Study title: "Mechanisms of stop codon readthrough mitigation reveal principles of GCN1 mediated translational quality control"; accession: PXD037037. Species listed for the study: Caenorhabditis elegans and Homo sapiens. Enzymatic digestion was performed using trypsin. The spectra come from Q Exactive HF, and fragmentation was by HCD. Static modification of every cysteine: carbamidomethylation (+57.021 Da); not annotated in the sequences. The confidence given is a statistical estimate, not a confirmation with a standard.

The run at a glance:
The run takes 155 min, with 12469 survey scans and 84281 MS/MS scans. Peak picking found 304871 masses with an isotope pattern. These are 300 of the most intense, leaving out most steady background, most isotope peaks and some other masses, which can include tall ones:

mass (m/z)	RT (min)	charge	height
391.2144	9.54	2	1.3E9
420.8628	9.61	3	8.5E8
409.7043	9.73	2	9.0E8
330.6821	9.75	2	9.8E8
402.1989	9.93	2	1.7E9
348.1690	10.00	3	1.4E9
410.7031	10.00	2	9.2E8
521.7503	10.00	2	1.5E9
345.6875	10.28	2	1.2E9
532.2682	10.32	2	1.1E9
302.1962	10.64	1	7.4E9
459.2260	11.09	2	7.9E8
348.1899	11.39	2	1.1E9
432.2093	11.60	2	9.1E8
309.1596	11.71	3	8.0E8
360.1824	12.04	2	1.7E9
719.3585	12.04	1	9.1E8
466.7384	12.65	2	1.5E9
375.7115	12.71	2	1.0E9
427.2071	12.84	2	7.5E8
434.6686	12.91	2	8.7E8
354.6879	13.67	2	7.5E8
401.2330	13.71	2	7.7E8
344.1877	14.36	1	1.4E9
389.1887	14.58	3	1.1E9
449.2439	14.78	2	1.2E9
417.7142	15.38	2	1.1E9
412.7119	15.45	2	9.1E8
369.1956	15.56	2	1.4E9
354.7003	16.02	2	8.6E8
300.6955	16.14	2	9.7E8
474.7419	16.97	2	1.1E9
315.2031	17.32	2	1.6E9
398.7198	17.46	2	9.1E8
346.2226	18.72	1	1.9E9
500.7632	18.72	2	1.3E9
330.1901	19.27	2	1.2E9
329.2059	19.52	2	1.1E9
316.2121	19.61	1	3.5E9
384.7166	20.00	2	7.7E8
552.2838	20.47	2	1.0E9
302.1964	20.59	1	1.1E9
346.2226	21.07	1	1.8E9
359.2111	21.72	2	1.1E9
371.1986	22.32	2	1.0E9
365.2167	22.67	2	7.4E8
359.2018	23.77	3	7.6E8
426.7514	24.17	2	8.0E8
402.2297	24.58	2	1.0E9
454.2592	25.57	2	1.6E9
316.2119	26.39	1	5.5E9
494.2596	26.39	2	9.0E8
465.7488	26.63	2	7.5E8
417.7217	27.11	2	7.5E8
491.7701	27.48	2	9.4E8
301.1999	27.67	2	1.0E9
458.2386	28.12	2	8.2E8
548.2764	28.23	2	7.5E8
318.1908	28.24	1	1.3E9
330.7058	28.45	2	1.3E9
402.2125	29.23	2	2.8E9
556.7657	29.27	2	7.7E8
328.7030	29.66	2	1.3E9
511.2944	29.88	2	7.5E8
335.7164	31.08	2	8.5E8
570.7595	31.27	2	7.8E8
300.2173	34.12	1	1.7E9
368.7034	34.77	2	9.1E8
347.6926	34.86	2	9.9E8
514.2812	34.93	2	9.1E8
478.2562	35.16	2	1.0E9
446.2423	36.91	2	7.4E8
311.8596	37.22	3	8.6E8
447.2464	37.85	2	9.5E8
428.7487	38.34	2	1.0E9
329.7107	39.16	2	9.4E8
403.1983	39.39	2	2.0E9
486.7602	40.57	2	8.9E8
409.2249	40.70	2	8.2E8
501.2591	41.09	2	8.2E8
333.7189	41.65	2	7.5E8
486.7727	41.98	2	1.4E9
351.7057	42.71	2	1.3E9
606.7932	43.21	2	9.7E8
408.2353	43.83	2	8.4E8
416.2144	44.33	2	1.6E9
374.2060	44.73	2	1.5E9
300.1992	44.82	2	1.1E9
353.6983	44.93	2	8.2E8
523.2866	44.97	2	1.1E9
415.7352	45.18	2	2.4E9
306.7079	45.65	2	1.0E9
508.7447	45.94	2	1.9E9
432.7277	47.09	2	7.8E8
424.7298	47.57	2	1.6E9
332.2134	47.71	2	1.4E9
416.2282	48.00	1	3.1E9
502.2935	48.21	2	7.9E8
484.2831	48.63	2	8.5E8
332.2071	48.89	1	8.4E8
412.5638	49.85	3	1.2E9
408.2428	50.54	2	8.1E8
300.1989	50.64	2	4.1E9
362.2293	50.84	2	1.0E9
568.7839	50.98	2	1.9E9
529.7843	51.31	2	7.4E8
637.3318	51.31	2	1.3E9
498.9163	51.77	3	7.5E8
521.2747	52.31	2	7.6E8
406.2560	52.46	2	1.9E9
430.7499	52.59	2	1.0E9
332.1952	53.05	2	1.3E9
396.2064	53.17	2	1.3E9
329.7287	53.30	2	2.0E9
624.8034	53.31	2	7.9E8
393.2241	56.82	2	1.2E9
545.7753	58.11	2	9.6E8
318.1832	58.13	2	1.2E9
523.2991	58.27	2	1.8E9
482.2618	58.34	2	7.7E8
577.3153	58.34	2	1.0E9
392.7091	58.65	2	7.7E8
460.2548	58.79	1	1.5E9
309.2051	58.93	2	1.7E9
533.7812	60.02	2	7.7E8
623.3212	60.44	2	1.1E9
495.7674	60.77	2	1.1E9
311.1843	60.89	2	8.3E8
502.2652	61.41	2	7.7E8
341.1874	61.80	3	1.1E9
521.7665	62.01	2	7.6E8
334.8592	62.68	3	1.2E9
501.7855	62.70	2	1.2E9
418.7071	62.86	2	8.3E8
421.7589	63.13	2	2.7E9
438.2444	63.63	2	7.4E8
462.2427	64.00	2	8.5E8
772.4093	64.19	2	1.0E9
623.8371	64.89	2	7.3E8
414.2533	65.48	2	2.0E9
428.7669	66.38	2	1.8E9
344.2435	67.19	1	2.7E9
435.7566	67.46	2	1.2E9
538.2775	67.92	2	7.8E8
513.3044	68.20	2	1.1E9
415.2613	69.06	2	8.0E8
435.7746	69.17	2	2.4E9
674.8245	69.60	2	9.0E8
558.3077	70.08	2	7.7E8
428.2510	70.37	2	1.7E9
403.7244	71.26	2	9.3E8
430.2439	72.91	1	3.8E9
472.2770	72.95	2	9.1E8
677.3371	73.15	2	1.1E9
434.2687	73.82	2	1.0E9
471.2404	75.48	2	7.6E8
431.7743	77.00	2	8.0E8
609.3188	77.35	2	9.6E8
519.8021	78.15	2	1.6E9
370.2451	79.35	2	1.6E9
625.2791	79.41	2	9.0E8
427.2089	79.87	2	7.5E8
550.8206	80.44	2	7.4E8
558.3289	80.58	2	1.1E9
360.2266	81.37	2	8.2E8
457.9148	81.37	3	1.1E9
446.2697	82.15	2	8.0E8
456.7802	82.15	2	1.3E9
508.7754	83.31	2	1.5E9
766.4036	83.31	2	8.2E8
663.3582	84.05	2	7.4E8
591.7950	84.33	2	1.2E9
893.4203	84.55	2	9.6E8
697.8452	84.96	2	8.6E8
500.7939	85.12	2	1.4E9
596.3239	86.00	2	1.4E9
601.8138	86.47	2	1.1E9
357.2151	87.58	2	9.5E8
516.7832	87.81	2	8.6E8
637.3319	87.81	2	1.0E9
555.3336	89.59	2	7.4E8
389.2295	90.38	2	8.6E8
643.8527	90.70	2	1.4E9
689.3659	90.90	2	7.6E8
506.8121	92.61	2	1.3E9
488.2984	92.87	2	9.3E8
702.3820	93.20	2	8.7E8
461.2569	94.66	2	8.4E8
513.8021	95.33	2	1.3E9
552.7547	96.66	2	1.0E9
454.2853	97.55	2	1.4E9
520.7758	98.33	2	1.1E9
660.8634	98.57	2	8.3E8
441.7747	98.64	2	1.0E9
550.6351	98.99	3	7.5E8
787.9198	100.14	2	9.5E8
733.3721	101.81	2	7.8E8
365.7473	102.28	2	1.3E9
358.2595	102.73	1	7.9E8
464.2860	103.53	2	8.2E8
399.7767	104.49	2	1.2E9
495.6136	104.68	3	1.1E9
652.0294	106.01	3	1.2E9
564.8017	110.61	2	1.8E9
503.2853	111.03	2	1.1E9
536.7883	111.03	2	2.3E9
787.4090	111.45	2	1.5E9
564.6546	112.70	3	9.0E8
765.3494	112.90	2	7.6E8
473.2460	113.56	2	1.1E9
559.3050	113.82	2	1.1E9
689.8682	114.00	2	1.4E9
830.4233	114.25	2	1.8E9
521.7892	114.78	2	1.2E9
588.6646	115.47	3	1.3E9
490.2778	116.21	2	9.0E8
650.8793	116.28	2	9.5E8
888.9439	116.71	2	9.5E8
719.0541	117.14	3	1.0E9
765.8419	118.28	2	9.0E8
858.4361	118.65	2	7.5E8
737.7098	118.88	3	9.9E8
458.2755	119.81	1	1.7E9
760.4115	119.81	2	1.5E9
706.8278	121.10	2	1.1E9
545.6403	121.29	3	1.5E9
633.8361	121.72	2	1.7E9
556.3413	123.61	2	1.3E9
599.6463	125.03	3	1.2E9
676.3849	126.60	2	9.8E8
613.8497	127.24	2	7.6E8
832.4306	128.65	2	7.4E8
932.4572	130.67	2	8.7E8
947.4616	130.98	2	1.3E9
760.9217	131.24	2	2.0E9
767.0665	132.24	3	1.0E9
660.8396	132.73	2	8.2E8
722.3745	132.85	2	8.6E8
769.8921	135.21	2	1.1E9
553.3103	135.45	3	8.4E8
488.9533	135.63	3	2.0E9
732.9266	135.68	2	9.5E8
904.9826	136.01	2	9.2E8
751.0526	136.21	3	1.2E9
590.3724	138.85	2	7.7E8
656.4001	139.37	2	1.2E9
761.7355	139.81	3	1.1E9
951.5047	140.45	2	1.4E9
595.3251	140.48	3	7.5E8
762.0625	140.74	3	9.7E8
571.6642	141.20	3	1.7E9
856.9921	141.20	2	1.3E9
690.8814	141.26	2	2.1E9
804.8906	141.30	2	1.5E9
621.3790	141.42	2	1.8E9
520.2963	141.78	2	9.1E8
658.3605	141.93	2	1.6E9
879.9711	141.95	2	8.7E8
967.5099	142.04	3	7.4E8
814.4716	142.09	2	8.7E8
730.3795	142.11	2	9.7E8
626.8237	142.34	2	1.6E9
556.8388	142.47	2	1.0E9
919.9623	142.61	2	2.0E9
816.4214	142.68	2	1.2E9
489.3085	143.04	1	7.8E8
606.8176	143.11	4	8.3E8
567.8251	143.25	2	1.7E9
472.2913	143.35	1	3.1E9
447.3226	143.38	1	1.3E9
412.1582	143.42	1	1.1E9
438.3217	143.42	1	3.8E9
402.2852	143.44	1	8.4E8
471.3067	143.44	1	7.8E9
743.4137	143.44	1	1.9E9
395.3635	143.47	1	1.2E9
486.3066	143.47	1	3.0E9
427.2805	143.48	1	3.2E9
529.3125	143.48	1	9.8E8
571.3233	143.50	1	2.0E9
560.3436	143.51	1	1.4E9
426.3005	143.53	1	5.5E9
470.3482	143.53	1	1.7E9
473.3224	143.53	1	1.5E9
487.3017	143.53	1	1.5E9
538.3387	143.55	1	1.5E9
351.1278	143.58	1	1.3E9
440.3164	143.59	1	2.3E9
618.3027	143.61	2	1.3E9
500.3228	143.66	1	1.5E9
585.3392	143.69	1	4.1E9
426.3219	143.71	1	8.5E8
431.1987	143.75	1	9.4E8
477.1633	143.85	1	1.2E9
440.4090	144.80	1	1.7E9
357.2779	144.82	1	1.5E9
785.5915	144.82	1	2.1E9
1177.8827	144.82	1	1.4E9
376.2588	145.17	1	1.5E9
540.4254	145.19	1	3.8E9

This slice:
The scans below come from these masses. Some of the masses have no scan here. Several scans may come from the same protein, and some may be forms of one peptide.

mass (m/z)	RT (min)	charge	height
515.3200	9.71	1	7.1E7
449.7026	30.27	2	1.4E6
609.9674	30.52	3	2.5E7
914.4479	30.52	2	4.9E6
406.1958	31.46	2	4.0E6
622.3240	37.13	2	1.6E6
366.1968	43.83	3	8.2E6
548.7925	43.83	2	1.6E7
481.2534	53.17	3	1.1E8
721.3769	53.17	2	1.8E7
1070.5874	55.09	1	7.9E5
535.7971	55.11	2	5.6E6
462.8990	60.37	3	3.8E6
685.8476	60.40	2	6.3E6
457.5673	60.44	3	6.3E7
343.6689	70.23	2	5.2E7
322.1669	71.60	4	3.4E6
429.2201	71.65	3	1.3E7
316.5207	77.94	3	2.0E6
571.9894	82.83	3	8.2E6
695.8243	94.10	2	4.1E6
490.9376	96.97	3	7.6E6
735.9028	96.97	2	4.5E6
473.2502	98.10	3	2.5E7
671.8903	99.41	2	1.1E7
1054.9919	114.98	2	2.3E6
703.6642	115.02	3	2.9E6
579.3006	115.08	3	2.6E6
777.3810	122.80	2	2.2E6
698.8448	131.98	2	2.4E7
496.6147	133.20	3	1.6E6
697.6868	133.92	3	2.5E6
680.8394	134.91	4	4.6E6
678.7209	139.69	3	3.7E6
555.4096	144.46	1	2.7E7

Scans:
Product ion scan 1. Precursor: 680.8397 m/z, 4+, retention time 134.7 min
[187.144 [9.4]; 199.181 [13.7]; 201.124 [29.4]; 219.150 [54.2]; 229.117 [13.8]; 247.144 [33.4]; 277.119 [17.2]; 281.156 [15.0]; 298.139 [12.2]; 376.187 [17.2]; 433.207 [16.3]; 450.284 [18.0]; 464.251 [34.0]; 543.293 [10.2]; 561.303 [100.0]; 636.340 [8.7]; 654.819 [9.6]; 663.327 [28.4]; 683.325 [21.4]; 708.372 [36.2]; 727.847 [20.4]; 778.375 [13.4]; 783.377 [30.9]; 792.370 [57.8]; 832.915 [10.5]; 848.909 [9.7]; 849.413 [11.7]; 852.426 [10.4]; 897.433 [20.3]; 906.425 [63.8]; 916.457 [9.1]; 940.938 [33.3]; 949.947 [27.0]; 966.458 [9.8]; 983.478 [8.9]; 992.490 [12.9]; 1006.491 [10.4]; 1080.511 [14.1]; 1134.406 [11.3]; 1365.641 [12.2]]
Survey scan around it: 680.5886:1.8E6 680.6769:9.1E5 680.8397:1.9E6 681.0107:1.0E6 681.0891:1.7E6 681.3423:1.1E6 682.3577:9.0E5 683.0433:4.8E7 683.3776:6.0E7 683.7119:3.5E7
Assignments:
internal-SL	201.124
internal-ID	229.117
y5 2+	281.156
y4	464.251
y5	561.303
b11-NH3 2+	654.819
b11 2+	663.327
y6	708.372
b12 2+	727.847
b13 2+	792.370
b14 2+	848.909
b14 2+ isotope	849.413
b15 2+	906.425
b16-H2O 2+	940.938
b16 2+	949.947
b17 2+	1006.491
Sequences that fit: {"EIDDRNRPLTDEELDSLFPPGYK isolated at M+1": "90%"}

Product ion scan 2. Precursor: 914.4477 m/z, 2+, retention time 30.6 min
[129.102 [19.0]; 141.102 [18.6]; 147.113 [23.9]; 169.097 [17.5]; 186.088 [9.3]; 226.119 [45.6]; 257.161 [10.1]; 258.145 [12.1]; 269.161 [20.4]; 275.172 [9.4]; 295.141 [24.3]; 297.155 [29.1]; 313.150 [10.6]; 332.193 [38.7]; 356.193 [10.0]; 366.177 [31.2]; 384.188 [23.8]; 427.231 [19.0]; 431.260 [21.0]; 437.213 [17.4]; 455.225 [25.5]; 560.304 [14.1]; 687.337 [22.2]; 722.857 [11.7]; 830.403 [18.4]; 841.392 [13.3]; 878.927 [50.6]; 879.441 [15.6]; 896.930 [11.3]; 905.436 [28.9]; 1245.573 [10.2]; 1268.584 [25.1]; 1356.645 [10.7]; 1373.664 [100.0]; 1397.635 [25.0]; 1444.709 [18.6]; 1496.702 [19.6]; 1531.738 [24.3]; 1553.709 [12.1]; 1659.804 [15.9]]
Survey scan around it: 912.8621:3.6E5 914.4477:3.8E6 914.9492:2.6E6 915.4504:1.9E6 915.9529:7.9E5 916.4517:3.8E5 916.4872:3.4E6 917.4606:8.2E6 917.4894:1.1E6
Assignments:
y1-H2O	129.102
a2	141.102
y1	147.113
b2	169.097
internal-GQ	186.088
b3	226.119
y2-H2O	257.161
y2-NH3	258.145
a4	269.161
y2	275.172
b4	297.155
internal-PGAS	313.150
y3	332.193
a5	356.193
b5-H2O	366.177
b5	384.188
a6	427.231
y4	431.260
b6-H2O	437.213
b6	455.225
y5	560.304
y13 2+	687.337
y14 2+	722.857
y17 2+	830.403
b18 2+	841.392
y18 2+	878.927
precursor-H2O 2+	905.436
b14	1268.584
y13-NH3	1356.645
y13	1373.664
b15	1397.635
y14	1444.709
b16	1496.702
y15	1531.738
b17	1553.709
y17	1659.804
Sequences that fit: {"APGASAPAASRSEDEVGQK": "99%"}

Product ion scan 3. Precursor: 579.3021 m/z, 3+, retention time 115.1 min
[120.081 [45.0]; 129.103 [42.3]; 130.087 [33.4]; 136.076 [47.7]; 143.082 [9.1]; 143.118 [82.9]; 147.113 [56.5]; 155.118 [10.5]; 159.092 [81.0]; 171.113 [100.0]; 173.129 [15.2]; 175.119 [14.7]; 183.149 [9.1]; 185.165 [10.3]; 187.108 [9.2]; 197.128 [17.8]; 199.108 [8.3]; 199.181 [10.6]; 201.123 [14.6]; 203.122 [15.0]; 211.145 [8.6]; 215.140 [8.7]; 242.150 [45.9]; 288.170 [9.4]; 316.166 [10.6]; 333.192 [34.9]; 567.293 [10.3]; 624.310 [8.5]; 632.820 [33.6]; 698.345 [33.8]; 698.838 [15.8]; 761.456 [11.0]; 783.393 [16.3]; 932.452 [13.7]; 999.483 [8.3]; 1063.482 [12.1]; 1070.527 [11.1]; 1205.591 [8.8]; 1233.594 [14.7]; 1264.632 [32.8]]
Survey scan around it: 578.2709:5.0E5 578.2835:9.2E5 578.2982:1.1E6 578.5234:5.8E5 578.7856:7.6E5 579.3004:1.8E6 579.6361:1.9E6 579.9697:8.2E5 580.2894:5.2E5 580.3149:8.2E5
Assignments:
y1-H2O	129.103
y1-NH3	130.087
imm. Y	136.076
internal-AA	143.082
a2	143.118
y1	147.113
imm. W	159.092
b2	171.113
internal-TL-H2O	197.128
internal-PT	199.108
internal-TL	215.140
b3	242.150
y2-NH3	316.166
y2	333.192
y4	567.293
y10-NH3 2+	624.310
y10 2+	632.820
y11 2+	698.345
y13 2+	783.393
y10	1264.632
Sequences that fit: {"VAAVMPTLRDDAYWK": "99%"}

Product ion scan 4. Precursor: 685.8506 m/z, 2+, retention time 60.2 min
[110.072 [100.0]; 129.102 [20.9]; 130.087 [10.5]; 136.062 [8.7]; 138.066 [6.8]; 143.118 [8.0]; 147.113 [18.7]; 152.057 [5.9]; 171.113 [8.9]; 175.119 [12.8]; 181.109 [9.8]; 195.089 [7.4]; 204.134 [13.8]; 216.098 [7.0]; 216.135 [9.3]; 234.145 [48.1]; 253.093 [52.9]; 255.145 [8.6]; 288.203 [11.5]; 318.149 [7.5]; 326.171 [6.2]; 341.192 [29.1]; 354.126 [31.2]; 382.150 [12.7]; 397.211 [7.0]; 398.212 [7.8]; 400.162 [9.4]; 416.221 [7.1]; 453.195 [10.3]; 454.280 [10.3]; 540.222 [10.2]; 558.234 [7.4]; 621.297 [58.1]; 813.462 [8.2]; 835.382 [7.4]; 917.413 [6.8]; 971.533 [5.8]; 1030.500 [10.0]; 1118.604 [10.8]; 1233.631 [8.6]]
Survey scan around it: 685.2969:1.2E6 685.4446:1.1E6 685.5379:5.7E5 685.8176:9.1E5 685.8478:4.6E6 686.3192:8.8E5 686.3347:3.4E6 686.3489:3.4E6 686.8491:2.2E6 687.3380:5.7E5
Assignments:
imm. H	110.072
y1-H2O	129.102
y1-NH3	130.087
y1	147.113
internal-HG	195.089
y2	204.134
b2	253.093
y3	341.192
b3-H2O	382.150
b3	400.162
y4	454.280
b5-H2O	540.222
b5	558.234
y7	813.462
b8	917.413
y9	971.533
b9	1030.500
y10	1118.604
y11	1233.631
Sequences that fit: {"HDFASPYVLHGK": "99%"}

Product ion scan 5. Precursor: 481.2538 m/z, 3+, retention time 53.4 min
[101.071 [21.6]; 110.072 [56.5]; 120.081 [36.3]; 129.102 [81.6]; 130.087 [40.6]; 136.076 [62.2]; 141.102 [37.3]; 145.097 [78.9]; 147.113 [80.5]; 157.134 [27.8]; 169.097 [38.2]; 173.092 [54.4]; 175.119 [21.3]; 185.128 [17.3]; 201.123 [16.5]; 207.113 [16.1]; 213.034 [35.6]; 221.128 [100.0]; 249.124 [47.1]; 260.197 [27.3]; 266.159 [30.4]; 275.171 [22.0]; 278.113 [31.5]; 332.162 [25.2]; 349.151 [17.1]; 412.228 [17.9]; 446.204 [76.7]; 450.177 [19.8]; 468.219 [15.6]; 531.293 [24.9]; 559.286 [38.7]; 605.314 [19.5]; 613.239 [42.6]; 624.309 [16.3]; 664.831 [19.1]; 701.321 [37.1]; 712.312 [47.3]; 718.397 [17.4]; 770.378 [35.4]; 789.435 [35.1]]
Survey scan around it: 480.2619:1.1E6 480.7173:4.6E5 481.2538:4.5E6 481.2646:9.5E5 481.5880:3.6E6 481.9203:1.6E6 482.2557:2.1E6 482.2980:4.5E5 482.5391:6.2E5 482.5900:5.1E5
Assignments:
imm. Q	101.071
imm. H	110.072
imm. Y	136.076
a2	141.102
b2	169.097
y2	275.171
b3	332.162
internal-AYN	349.151
y3	412.228
b4	446.204
a5	531.293
b5	559.286
y6	770.378
Sequences that fit: {"PAYNIITEQHKQ": "99%"}

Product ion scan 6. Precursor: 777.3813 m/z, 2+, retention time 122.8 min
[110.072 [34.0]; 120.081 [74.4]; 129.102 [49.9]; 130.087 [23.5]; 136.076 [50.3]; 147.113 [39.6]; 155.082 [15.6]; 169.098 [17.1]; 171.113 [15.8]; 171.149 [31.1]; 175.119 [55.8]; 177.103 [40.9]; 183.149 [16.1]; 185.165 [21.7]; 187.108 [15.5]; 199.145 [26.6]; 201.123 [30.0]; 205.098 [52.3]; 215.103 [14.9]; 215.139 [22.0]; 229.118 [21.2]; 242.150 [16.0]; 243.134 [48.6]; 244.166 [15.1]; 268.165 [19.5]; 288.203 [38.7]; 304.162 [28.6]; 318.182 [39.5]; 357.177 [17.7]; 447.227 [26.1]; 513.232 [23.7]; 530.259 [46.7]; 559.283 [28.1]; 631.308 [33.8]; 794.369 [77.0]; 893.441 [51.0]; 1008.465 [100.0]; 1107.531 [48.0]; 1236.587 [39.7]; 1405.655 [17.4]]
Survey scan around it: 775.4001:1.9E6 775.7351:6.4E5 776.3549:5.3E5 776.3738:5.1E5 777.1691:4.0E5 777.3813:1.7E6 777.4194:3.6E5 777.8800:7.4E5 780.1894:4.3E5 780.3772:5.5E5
Assignments:
imm. F	120.081
imm. Y	136.076
y1	175.119
a2	177.103
internal-VD-CO	187.108
internal-EV-CO	201.123
b2	205.098
internal-VD	215.103
internal-IE-CO	215.139
internal-EV	229.118
internal-IE	243.134
y2	304.162
b3	318.182
b4	447.227
y4-NH3	513.232
y4	530.259
y5	631.308
y6	794.369
y7	893.441
y8	1008.465
y9	1107.531
y10	1236.587
Sequences that fit: {"GFIEVDVYTPEER": "99%"}

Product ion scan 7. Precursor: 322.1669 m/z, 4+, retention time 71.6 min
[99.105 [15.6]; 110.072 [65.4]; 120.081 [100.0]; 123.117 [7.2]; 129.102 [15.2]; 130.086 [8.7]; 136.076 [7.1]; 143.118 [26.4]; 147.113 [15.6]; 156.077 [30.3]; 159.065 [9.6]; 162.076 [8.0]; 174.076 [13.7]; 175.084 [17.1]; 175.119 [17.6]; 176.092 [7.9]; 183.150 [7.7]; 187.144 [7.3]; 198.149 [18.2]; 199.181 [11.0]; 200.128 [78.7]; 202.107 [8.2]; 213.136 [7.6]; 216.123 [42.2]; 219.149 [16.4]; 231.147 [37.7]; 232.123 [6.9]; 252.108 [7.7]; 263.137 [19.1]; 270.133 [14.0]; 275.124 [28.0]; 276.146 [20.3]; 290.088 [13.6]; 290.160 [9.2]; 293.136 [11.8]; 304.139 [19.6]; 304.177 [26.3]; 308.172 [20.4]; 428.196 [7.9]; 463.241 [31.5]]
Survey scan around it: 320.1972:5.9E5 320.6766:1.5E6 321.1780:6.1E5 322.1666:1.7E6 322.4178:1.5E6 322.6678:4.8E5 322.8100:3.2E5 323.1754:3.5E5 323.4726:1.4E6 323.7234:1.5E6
Assignments:
imm. H	110.072
imm. F	120.081
y3 3+	136.076
y1	156.077
y4 2+	232.123
y2-H2O	275.124
y2	293.136
internal-GLH	308.172
y4	463.241
Sequences that fit: {"DNHPLFVGLHH": "90%"}

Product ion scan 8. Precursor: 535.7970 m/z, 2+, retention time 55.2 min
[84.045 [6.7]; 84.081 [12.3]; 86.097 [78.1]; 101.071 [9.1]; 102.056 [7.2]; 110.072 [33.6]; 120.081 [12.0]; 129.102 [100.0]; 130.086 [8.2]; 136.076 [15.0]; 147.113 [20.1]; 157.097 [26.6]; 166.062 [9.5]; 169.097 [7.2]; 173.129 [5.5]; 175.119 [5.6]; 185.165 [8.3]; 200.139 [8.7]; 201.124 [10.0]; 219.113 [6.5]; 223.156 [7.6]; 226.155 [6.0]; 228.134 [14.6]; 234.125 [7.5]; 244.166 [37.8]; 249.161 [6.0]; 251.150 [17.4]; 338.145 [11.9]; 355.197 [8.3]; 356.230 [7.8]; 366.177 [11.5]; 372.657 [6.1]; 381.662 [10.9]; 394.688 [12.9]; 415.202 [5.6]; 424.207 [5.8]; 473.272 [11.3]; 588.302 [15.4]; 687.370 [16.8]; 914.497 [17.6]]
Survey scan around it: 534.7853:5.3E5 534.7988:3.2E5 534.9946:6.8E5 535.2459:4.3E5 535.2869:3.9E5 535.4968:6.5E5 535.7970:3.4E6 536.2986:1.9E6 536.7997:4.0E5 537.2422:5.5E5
Assignments:
imm. Q-NH3	84.045
imm. K-NH3	84.081
imm. L/I	86.097
imm. Q	101.071
a2	129.102
y1-NH3	130.086
y1	147.113
b2	157.097
y2-H2O	226.155
internal-GGL	228.134
y2	244.166
y3-NH3	355.197
y4	473.272
y5	588.302
y6	687.370
y9	914.497
Sequences that fit: {"GVGGLVDTQPK": "99%"}

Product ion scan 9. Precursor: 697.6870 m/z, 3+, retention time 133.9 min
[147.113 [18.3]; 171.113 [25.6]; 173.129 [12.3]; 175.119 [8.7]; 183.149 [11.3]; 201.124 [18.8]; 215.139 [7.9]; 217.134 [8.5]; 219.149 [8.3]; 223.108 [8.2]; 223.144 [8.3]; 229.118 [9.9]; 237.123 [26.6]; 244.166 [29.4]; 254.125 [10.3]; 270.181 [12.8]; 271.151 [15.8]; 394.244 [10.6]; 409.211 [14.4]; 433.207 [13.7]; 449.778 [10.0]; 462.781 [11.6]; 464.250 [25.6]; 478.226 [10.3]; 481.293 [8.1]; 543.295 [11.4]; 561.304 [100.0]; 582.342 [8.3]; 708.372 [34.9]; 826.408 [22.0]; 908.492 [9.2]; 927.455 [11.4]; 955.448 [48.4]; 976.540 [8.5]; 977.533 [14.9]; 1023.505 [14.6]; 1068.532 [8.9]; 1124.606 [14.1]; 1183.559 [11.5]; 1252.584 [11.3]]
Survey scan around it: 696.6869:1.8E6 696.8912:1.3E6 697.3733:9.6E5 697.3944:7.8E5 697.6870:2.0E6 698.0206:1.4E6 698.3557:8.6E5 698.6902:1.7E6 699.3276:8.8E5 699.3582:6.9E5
Assignments:
y1	147.113
internal-SL-CO	173.129
internal-SL	201.124
internal-LT	215.139
internal-LD	229.118
b2-NH3	254.125
b2	271.151
y4	464.250
b8 2+	478.226
b4	481.293
y5	561.304
b5	582.342
y6	708.372
b7	826.408
y8	908.492
a8	927.455
b8	955.448
b9	1068.532
b10	1183.559
b11-H2O	1252.584
Sequences that fit: {"NRPLTDEELDSLFPPGYK": "99%"}

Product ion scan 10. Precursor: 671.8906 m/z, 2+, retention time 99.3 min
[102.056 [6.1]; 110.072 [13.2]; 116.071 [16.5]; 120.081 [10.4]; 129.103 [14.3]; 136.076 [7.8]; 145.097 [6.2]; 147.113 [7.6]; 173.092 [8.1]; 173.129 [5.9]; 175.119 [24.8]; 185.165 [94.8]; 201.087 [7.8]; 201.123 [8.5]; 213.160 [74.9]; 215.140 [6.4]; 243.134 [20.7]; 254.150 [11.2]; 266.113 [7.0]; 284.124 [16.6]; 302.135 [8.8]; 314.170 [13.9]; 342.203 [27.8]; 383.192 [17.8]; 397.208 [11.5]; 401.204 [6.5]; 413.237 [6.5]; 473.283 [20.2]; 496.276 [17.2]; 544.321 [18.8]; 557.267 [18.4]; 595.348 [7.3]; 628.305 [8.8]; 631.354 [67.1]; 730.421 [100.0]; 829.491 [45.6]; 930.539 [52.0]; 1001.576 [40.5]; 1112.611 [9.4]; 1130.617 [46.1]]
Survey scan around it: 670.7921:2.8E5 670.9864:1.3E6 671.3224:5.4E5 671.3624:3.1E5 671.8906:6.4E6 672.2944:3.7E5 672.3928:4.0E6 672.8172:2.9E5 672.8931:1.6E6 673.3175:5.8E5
Assignments:
imm. E	102.056
internal-AT-CO	145.097
internal-AT	173.092
internal-TV-CO	173.129
y1	175.119
a2	185.165
internal-EA	201.087
internal-TV	201.123
b2	213.160
internal-LE-CO	215.140
internal-LE	243.134
internal-EAT-H2O	284.124
internal-EAT	302.135
internal-LEA	314.170
b3	342.203
internal-EATV	401.204
b4	413.237
y5	473.283
b5-H2O	496.276
y6	544.321
b6-H2O	595.348
y7	631.354
y8	730.421
y9	829.491
y10	930.539
y11	1001.576
y12-H2O	1112.611
y12	1130.617
Sequences that fit: {"VLEATVVSAGAGLR": "99%"}

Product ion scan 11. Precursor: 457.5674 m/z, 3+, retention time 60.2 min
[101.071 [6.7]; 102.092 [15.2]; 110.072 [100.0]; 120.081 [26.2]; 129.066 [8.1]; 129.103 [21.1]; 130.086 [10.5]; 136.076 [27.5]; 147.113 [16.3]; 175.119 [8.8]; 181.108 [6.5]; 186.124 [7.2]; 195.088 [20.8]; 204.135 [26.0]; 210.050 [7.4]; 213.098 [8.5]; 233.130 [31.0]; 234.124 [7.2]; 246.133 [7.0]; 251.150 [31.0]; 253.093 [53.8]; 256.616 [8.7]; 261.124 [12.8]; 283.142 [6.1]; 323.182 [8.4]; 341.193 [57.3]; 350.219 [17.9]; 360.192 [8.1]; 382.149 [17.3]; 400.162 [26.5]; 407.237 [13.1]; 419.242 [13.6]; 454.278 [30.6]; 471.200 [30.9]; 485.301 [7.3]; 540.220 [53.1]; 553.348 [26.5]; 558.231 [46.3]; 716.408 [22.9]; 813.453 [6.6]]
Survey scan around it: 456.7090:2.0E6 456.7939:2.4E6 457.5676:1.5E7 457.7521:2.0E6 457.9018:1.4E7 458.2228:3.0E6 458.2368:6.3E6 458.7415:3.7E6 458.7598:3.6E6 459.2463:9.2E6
The same neutral mass as scan 4, at another charge and at about the same time. The peaks in common include scan 4's b2, b3, b5, y1, y2, y3, y4 and y7.
Assignments:
imm. H	110.072
imm. F	120.081
y1-H2O	129.103
y1-NH3	130.086
imm. Y	136.076
y1	147.113
y2-H2O	186.124
internal-HG	195.088
y2	204.135
internal-PY-CO	233.130
internal-LH	251.150
b2	253.093
internal-PY	261.124
y3-H2O	323.182
y3	341.193
internal-VLH	350.219
internal-PYV	360.192
b3-H2O	382.149
b3	400.162
y7 2+	407.237
y4	454.278
b4	471.200
b5-H2O	540.220
y5	553.348
b5	558.231
y6	716.408
y7	813.453
Sequences that fit: {"HDFASPYVLHGK": "99%"}

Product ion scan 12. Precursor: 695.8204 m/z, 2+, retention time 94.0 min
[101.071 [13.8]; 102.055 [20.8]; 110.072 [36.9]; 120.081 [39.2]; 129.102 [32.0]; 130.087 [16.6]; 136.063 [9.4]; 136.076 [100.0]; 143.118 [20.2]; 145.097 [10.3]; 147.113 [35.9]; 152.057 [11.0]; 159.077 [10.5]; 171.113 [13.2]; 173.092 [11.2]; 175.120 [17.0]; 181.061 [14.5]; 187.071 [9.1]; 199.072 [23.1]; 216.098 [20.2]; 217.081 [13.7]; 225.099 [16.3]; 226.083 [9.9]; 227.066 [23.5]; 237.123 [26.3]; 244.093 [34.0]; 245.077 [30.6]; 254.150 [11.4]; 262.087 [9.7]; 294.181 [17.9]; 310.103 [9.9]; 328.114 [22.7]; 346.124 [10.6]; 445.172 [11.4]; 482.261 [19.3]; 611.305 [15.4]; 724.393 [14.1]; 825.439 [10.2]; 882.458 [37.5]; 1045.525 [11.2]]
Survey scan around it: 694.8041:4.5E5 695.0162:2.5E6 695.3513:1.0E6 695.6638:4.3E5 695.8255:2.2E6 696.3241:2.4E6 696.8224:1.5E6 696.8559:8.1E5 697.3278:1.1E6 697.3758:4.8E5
Assignments:
a1	102.055
imm. F	120.081
y1-H2O	129.102
y1-NH3	130.087
imm. Y	136.076
y1	147.113
internal-GT	159.077
a2	217.081
b2-H2O	227.066
b2	245.077
y2	294.181
b3-H2O	328.114
b3	346.124
y4	482.261
y5	611.305
y6	724.393
y7	825.439
y8	882.458
y9	1045.525
Sequences that fit: {"EDTYGTIESTFK": "90%"}

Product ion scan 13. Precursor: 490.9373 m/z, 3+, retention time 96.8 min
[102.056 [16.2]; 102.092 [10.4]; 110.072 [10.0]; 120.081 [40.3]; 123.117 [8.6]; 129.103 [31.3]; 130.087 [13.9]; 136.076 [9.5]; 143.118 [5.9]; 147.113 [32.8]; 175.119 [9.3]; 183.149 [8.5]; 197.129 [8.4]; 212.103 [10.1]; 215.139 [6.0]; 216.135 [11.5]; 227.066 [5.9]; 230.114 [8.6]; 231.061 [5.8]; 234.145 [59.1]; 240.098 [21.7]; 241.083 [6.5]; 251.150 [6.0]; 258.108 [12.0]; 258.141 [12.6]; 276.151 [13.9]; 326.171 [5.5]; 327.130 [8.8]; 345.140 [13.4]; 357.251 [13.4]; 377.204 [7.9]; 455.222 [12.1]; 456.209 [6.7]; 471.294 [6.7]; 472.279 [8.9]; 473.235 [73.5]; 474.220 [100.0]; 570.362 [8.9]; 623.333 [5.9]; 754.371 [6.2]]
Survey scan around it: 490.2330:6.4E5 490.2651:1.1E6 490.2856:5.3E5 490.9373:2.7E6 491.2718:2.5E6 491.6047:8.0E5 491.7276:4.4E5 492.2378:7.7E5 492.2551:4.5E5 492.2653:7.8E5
Assignments:
imm. E	102.056
imm. F	120.081
y1-H2O	129.103
y1-NH3	130.087
y1	147.113
y3	357.251
y4	471.294
y5	570.362
y11 2+	623.333
b7	754.371
Sequences that fit: {"KPNLDEGFVNPLK": "99%"}

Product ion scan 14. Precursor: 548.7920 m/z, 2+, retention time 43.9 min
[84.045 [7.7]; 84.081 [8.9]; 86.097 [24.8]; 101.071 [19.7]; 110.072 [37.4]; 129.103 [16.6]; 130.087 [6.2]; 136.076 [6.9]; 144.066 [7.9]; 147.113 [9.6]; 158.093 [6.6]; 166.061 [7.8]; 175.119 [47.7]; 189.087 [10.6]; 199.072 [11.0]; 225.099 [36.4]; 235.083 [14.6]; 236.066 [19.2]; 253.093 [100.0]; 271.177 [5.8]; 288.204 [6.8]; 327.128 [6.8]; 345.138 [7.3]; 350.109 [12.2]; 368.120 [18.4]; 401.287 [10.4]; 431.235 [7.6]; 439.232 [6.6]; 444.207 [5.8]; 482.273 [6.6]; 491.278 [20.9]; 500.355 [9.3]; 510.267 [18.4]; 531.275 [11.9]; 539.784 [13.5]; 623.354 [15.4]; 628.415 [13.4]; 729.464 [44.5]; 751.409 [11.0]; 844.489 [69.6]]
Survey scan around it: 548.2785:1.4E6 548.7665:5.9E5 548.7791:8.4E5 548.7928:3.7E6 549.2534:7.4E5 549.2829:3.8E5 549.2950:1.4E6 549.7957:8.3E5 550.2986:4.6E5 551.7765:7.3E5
Assignments:
imm. Q-NH3	84.045
imm. L/I	86.097
imm. Q	101.071
imm. H	110.072
y1-NH3	158.093
y1	175.119
a2	225.099
b2-H2O	235.083
b2	253.093
y2-NH3	271.177
y2	288.204
b3-H2O	350.109
b3	368.120
y3	401.287
internal-DTQV	444.207
y8-H2O 2+	482.273
y8 2+	491.278
y4	500.355
precursor-H2O 2+	539.784
y5	628.415
y6	729.464
y7	844.489
Sequences that fit: {"DHDTQVLIR": "99%"}
Likely also present: DTQQLATYR [z=2] - b3 345.138, y3 439.232, y4 510.267, y5 623.354, y6 751.409

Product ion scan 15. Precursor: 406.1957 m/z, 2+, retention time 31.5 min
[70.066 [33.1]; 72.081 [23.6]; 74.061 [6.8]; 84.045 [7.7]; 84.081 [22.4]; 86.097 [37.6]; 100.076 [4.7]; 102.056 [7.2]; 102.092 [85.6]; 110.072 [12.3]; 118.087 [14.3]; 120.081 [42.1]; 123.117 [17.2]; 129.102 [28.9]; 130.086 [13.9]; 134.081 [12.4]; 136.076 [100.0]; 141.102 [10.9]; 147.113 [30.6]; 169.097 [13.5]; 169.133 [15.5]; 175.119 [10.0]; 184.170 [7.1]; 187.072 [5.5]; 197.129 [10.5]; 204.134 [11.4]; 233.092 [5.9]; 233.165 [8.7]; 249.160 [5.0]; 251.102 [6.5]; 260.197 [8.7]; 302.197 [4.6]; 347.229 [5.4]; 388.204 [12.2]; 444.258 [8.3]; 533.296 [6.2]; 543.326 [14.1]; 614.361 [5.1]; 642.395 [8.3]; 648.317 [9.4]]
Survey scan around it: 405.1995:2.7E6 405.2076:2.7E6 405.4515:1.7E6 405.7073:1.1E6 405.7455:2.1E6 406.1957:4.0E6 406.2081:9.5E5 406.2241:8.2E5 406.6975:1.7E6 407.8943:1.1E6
Assignments:
imm. K-NH3	84.081
imm. L/I	86.097
y1-H2O	129.102
y1-NH3	130.086
imm. Y	136.076
y1	147.113
a2	251.102
y2	260.197
y3	347.229
y5	533.296
y6	648.317
Sequences that fit: {"YDADSLK": "98%"}

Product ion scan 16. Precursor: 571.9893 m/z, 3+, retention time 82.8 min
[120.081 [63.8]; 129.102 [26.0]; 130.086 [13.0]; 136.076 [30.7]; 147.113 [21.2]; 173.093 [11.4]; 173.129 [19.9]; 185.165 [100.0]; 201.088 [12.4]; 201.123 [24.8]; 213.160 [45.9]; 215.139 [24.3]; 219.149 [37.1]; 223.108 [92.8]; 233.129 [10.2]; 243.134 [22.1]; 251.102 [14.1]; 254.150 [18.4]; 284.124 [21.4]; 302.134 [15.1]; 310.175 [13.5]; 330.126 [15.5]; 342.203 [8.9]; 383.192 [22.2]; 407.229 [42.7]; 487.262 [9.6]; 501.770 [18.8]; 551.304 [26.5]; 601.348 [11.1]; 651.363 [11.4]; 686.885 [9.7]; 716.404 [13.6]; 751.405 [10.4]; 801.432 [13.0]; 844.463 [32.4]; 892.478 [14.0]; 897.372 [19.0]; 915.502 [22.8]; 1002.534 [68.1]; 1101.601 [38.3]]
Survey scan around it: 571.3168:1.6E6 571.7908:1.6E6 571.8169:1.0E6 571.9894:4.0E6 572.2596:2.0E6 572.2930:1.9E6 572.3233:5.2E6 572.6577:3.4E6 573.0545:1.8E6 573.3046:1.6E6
Against scan 10, the neutral mass is about 371.18 Da heavier. Shared peaks include that scan's b2 and b3. Shifted by that mass: scan 10's y5 to 844.463 (y8 here), y6 to 915.502 (y9 here), y7 to 1002.534 (y10 here), y8 to 1101.601 (y11 here).
Assignments:
y1-H2O	129.102
y1-NH3	130.086
y1	147.113
internal-AT	173.093
internal-TV-CO	173.129
a2	185.165
internal-EA	201.088
internal-TV	201.123
b2	213.160
internal-LE-CO	215.139
internal-LE	243.134
internal-EAT-H2O	284.124
internal-EAT	302.134
b3	342.203
y10 2+	501.770
y11 2+	551.304
y13 2+	651.363
y14 2+	686.885
y6	716.404
y15 2+	751.405
y8	844.463
y9	915.502
y10	1002.534
y11	1101.601
Sequences that fit: {"VLEATVVSAGAGLRNEK": "99%"}

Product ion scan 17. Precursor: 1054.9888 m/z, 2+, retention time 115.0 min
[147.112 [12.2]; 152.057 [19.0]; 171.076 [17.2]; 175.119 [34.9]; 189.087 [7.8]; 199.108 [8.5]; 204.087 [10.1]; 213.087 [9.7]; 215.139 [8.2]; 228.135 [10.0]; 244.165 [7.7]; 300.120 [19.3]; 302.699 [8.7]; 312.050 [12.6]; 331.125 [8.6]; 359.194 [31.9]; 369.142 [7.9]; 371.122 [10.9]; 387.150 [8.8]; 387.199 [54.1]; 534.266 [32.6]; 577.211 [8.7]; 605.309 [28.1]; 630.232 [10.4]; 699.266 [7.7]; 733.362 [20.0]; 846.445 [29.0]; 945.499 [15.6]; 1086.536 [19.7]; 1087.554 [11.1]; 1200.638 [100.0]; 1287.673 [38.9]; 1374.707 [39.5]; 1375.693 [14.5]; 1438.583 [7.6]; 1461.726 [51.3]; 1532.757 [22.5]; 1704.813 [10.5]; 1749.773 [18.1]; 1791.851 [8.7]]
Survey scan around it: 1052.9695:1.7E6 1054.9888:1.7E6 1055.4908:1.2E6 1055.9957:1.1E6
Assignments:
b2-H2O	171.076
y1	175.119
b2	189.087
internal-PD	213.087
b3-H2O	300.120
internal-SGDA	331.125
b4-H2O	387.150
y3	387.199
y4	534.266
b6	577.211
y5	605.309
b7-H2O	630.232
y6	733.362
y7	846.445
y11	1200.638
y12	1287.673
y13	1374.707
y14	1461.726
y15	1532.757
y17	1704.813
y18	1791.851
Sequences that fit: {"STESGDASSSPSAVLQAFPDR": "99%"}

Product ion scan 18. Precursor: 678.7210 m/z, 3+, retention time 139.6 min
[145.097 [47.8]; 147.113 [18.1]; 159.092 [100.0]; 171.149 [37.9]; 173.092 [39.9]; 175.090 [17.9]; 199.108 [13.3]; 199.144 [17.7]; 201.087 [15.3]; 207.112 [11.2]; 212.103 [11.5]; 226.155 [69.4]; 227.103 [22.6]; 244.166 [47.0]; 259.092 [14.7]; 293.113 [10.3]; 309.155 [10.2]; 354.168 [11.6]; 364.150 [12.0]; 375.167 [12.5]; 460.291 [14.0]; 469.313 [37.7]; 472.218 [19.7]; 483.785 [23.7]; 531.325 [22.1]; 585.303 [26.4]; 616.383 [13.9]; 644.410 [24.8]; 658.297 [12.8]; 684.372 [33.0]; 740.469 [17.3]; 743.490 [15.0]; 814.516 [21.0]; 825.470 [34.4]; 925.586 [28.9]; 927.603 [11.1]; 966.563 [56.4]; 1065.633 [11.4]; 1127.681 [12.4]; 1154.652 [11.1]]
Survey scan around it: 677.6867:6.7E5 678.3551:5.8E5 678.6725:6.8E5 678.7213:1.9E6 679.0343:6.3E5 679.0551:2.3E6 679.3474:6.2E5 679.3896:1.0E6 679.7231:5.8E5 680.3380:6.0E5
Assignments:
y1	147.113
imm. W	159.092
a2	171.149
internal-PE-CO	199.108
b2	199.144
internal-PN	212.103
y2-H2O	226.155
internal-PE	227.103
y2	244.166
internal-PPN	309.155
internal-PNY	375.167
y4	469.313
internal-PPNY	472.218
y9 2+	483.785
internal-PPNYI	585.303
internal-PPNYIV	684.372
y7	740.469
y15 2+	825.470
y9	966.563
y10	1065.633
Sequences that fit: {"VVWPPNYIVPETGLPKPK": "90%"}

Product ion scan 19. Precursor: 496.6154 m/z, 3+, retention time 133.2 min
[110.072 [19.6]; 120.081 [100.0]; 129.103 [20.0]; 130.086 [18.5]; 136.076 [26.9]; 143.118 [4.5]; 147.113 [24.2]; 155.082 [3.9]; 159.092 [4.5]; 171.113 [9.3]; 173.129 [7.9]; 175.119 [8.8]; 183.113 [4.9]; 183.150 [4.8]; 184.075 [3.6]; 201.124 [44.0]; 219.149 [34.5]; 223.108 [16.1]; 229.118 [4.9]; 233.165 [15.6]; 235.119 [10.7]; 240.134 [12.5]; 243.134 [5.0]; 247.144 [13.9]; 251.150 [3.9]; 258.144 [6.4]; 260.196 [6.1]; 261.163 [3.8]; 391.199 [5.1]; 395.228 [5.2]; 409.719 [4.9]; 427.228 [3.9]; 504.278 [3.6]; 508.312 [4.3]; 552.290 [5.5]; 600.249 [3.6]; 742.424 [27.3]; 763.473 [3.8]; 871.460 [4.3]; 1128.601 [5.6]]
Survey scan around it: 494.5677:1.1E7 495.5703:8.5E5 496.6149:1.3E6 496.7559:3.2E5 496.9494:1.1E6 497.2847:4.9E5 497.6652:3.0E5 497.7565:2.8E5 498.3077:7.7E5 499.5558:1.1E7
Assignments:
imm. H	110.072
imm. F	120.081
y1-H2O	129.103
y1-NH3	130.086
internal-IG-CO	143.118
y1	147.113
internal-IG	171.113
internal-SL-CO	173.129
internal-SL-H2O	183.113
internal-SL	201.124
a2	219.149
internal-PH	235.119
internal-IGS-H2O	240.134
internal-LE	243.134
b2	247.144
internal-HL	251.150
internal-IGS	258.144
y3	395.228
y7-H2O 2+	427.228
b5	504.278
y4	508.312
y6	742.424
y7	871.460
y10	1128.601
Sequences that fit: {"VFIGSLEPHLTFK": "99%"}

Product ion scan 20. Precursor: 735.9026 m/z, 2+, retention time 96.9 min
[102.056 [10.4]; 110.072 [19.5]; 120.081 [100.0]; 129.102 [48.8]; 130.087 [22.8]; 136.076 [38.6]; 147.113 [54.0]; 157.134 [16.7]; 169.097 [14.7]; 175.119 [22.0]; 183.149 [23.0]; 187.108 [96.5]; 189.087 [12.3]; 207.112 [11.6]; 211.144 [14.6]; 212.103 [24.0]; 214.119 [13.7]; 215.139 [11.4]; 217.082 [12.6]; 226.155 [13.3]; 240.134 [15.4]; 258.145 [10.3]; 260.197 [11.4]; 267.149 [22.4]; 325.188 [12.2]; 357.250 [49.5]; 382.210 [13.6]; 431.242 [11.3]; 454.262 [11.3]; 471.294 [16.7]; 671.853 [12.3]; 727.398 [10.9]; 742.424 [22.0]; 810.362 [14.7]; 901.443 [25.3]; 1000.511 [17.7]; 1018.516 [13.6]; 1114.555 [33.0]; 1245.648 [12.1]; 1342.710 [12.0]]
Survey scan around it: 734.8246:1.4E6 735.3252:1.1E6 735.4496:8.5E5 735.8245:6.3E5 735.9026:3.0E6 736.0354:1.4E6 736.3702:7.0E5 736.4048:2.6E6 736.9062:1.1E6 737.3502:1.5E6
Same neutral mass as scan 13, at another charge and at about the same time. Recurring here: scan 13's y1, y3 and y4.
Assignments:
imm. E	102.056
imm. F	120.081
y1-H2O	129.102
y1-NH3	130.087
y1	147.113
internal-PL-CO	183.149
internal-PL	211.144
internal-PN	212.103
internal-VN	214.119
b2	226.155
y2	260.197
internal-PNL	325.188
y3	357.250
y4-NH3	454.262
y4	471.294
y12 2+	671.853
b8	901.443
b9	1000.511
y9	1018.516
b10	1114.555
y11	1245.648
y12	1342.710
Sequences that fit: {"KPNLDEGFVNPLK": "99%"}

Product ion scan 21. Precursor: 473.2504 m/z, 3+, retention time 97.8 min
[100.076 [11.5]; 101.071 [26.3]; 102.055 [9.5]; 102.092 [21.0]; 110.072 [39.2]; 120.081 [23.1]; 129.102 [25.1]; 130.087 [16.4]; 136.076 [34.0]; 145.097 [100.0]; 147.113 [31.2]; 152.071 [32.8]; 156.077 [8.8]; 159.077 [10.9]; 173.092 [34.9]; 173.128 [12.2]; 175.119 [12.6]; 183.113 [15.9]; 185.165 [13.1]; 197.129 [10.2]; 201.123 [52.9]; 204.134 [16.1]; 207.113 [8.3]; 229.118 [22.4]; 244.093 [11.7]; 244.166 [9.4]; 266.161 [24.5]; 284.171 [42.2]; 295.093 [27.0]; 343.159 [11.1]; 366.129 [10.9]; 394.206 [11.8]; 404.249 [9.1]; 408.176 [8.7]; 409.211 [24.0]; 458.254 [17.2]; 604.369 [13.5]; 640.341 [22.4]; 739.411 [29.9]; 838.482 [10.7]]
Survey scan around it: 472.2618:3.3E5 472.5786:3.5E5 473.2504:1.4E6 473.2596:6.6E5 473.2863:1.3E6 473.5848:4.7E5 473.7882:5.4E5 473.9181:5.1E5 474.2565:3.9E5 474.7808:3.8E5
Assignments: none
Sequences that fit: unassigned

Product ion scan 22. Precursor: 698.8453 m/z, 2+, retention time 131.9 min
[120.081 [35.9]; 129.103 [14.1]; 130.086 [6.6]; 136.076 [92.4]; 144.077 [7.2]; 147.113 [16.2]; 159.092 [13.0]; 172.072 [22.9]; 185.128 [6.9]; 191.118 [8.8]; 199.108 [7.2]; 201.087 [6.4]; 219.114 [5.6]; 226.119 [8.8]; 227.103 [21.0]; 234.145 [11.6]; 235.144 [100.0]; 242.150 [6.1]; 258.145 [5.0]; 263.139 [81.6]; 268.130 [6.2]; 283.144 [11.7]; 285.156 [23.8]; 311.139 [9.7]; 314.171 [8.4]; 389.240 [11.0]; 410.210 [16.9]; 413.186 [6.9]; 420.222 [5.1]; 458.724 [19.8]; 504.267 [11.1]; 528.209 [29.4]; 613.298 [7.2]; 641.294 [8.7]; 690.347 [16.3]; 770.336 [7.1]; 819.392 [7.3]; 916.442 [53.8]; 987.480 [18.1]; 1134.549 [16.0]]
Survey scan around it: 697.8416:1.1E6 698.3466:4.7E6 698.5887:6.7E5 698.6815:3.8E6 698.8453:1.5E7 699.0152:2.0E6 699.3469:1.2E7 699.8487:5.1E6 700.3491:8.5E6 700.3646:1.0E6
Assignments:
imm. F	120.081
y1-H2O	129.103
y1-NH3	130.086
imm. Y	136.076
y1	147.113
imm. W	159.092
internal-FA-CO	191.118
internal-PE-CO	199.108
internal-FA	219.114
internal-PE	227.103
a2	235.144
y2-H2O	258.145
b2	263.139
internal-YF-CO	283.144
internal-YF	311.139
y3	389.240
b3	410.210
y7 2+	458.724
y4	504.267
internal-PEWD	528.209
internal-PEWDL	641.294
y5	690.347
internal-PEWDLE	770.336
y6	819.392
y7	916.442
y8	987.480
y9	1134.549
Sequences that fit: {"VYFAPEWDLEK": "99%"}

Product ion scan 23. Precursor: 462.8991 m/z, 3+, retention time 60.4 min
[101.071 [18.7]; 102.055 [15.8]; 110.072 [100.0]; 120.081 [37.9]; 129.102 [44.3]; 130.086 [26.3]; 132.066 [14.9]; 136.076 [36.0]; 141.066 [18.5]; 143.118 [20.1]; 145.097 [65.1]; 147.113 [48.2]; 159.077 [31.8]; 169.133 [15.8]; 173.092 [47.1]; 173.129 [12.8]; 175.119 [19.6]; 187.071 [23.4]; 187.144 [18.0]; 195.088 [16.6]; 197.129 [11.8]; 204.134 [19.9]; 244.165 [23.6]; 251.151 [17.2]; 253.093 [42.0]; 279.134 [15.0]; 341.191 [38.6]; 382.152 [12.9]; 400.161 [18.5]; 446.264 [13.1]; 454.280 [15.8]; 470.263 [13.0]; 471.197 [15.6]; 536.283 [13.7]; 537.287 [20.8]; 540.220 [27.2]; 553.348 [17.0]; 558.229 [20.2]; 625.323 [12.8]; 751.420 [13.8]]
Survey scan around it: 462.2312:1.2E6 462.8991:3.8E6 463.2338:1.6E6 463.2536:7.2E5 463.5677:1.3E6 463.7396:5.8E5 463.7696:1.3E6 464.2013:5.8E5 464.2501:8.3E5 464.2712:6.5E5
Against scan 4, this peptide measures about 15.99 Da heavier. The peaks in common include that scan's b2, b3, b5, y1, y2, y3 and y4.
Assignments:
imm. H	110.072
imm. F	120.081
y1-H2O	129.102
y1-NH3	130.086
imm. Y	136.076
internal-AS-H2O	141.066
y1	147.113
internal-AS	159.077
internal-HG	195.088
y2	204.134
internal-LH	251.151
b2	253.093
y3	341.191
b3-H2O	382.152
b3	400.161
y4	454.280
b4	471.197
b5-H2O	540.220
y5	553.348
b5	558.229
y11 2+	625.323
Sequences that fit: {"HDFASP[Oxidation]YVLHGK": "75%"}

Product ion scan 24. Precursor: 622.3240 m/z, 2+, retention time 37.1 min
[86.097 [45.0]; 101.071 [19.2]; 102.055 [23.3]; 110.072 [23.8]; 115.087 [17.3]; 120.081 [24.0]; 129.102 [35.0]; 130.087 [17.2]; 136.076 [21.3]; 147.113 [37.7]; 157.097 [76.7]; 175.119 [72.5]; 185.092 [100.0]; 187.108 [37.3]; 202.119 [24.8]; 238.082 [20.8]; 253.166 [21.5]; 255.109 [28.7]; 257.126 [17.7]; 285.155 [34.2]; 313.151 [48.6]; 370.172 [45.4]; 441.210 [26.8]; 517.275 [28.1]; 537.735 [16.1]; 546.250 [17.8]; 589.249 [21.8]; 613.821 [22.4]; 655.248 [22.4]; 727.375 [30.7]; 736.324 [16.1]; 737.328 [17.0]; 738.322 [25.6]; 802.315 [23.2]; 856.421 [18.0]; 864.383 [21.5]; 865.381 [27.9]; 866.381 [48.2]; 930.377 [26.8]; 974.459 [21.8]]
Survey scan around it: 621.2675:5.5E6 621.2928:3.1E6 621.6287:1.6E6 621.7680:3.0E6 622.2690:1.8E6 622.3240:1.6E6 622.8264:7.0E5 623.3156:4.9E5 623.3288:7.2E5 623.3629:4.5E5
Assignments:
imm. L/I	86.097
imm. E	102.055
y1	175.119
b2-NH3	253.166
y4	517.275
b6	727.375
b7	856.421
y8	974.459
Sequences that fit: {"LRDLNDEVNR": "90%"}

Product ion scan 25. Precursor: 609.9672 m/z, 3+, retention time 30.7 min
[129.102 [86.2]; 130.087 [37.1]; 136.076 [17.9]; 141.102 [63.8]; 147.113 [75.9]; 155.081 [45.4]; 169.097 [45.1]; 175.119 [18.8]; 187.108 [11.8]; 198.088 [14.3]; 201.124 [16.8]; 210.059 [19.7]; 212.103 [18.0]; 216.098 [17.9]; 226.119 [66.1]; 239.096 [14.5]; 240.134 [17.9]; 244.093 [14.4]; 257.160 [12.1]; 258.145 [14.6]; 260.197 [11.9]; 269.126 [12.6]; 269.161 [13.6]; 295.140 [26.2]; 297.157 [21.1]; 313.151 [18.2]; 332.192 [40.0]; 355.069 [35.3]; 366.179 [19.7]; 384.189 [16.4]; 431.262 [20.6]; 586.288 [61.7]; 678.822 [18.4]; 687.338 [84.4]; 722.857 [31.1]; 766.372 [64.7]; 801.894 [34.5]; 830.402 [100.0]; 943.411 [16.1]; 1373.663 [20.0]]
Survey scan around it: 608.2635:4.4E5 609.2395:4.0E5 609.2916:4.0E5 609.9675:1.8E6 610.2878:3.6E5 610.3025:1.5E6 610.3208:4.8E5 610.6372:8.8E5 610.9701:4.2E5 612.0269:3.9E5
Same neutral mass as scan 2, at another charge and at about the same time. Recurring here: that scan's b5, y1, y3, y4, y13, y13 2+, y14 2+ and y17 2+.
Assignments:
y1-H2O	129.102
y1-NH3	130.087
a2	141.102
y1	147.113
internal-PG	155.081
b2	169.097
internal-GAS-H2O	198.088
internal-GAS	216.098
b3	226.119
internal-APA	240.134
y2-H2O	257.160
y2-NH3	258.145
a4	269.161
b4	297.157
internal-PGAS	313.151
y3	332.192
b5-H2O	366.179
b5	384.189
y4	431.262
y18 3+	586.288
y13-NH3 2+	678.822
y13 2+	687.338
y14 2+	722.857
y15 2+	766.372
y16 2+	801.894
y17 2+	830.402
y13	1373.663
Sequences that fit: {"APGASAPAASRSEDEVGQK": "90%"}

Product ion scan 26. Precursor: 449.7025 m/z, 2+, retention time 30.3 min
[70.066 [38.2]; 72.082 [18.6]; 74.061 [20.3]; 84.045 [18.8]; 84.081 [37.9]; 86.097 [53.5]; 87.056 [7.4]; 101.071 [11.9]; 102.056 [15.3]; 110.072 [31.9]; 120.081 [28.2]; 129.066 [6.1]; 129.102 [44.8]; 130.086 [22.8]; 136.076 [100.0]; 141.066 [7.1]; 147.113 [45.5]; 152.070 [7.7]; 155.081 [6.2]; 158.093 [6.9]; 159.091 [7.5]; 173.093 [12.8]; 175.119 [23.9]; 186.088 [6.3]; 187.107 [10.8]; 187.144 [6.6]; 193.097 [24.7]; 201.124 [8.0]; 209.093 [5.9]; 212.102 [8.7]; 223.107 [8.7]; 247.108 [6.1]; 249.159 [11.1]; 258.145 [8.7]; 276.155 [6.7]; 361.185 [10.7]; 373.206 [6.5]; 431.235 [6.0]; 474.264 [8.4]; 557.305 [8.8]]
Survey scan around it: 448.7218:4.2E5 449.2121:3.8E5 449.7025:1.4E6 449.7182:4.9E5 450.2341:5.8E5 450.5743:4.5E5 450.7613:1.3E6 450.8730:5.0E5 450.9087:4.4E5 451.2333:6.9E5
Assignments:
imm. P	70.066
imm. T	74.061
imm. E-H2O	84.045
imm. K-NH3	84.081
imm. E	102.056
y1-H2O	129.102
y1-NH3	130.086
imm. Y	136.076
y1	147.113
a2	193.097
y2-H2O	258.145
y2	276.155
y3	373.206
y4	474.264
Sequences that fit: {"GYGM[Oxidation]TPEK": "98%"}

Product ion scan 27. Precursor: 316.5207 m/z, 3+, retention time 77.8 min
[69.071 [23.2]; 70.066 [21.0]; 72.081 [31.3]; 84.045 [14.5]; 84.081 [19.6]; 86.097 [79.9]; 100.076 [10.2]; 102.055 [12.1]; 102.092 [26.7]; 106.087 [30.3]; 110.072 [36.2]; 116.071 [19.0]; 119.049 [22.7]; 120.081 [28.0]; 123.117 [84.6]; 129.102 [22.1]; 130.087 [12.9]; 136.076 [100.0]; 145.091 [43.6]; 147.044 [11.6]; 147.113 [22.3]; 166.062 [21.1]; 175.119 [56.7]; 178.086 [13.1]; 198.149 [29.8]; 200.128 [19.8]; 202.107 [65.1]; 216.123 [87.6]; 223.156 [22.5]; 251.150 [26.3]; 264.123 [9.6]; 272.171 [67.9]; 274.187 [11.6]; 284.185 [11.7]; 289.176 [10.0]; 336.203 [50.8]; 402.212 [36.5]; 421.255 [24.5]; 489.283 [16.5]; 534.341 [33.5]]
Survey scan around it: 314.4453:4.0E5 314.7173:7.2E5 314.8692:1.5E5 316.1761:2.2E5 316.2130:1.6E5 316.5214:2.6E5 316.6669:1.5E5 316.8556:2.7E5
Assignments:
imm. V	72.081
imm. L/I	86.097
imm. H	110.072
imm. F	120.081
imm. Y	136.076
y1	175.119
y2	274.187
y5 2+	336.203
y3	421.255
y4	534.341
Sequences that fit: {"YIHIFVR": "99%"}

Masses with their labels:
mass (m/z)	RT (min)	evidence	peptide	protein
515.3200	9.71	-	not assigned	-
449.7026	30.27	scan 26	GYGM[Oxidation]TPEK	mrpl-22
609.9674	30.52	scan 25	APGASAPAASRSEDEVGQK	F54A3.5
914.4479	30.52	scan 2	APGASAPAASRSEDEVGQK	F54A3.5
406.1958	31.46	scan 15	YDADSLK	SHSP domain-containing protein (A0A1I6CMC9)
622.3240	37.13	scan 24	LRDLNDEVNR	isy-1
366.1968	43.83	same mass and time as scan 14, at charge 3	DHDTQVLIR	ile-2
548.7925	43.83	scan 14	DHDTQVLIR	ile-2
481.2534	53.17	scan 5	PAYNIITEQHKQ	F54A3.5
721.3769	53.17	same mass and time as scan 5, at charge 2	PAYNIITEQHKQ	F54A3.5
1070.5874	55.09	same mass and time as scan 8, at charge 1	GVGGLVDTQPK	sftb-1
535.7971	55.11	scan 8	GVGGLVDTQPK	sftb-1
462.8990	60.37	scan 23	HDFASP[Oxidation]YVLHGK (uncertain)	F54A3.5, if the peptide is right
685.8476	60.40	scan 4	HDFASPYVLHGK	F54A3.5
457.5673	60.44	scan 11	HDFASPYVLHGK	F54A3.5
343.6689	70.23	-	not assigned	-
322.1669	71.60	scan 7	DNHPLFVGLHH	srp-7
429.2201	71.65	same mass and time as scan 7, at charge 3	DNHPLFVGLHH	srp-7
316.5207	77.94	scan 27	YIHIFVR	mrpl-22
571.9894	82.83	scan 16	VLEATVVSAGAGLRNEK	10 kDa heat shock protein, mitochondrial (Q965Q1)
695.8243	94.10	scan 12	EDTYGTIESTFK	SHSP domain-containing protein (A0A1I6CMC9)
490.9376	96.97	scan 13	KPNLDEGFVNPLK	mrpl-22
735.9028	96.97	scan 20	KPNLDEGFVNPLK	mrpl-22
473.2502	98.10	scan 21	not assigned	-
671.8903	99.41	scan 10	VLEATVVSAGAGLR	10 kDa heat shock protein, mitochondrial (Q965Q1)
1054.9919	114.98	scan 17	STESGDASSSPSAVLQAFPDR	dtmk-1
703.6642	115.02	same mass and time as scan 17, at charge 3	STESGDASSSPSAVLQAFPDR	dtmk-1
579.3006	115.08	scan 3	VAAVMPTLRDDAYWK	dtmk-1
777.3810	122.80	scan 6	GFIEVDVYTPEER	apl-1
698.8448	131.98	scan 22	VYFAPEWDLEK	mrpl-22
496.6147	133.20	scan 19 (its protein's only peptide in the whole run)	VFIGSLEPHLTFK	rig-1 (rests on one peptide)
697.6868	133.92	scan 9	NRPLTDEELDSLFPPGYK	sftb-1
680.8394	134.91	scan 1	EIDDRNRPLTDEELDSLFPPGYK isolated at M+1	sftb-1
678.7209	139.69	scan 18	VVWPPNYIVPETGLPKPK	mrpl-22
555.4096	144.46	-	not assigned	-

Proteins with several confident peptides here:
- Scans 1, 8 and 9: 3 peptides of Splicing factor 3B subunit 1 domain-containing protein (sftb-1, G5EEQ8). These scans cover residues 398-420 and 468-478 of its 1322 residues.
- Scans 2, 4, 5, 11 and 25: 3 peptides of MICOS complex subunit Mic10 (F54A3.5, Q9N4K0). These scans cover residues 2-20, 71-82 and 94-105 of its 105 residues. Scan 23 may belong here too.
- Scans 3 and 17: 2 peptides of Thymidylate kinase (dtmk-1, Q22018). These scans cover residues 36-56 and 170-184 of its 218 residues.
- Scans 10 and 16: 2 peptides of 10 kDa heat shock protein, mitochondrial (CELE_Y22D7AL.10, Q965Q1). These scans cover residues 48-64 of its 108 residues.
- Scans 12 and 15: 2 peptides of SHSP domain-containing protein (CELE_Y55F3BR.6, A0A1I6CMC9). These scans cover residues 163-169 and 187-198 of its 253 residues.
- Scans 13, 18, 20, 22, 26 and 27: 5 peptides of Large ribosomal subunit protein uL22m (mrpl-22, Q9XX18). These scans cover residues 61-92, 99-116 and 216-222 of its 260 residues.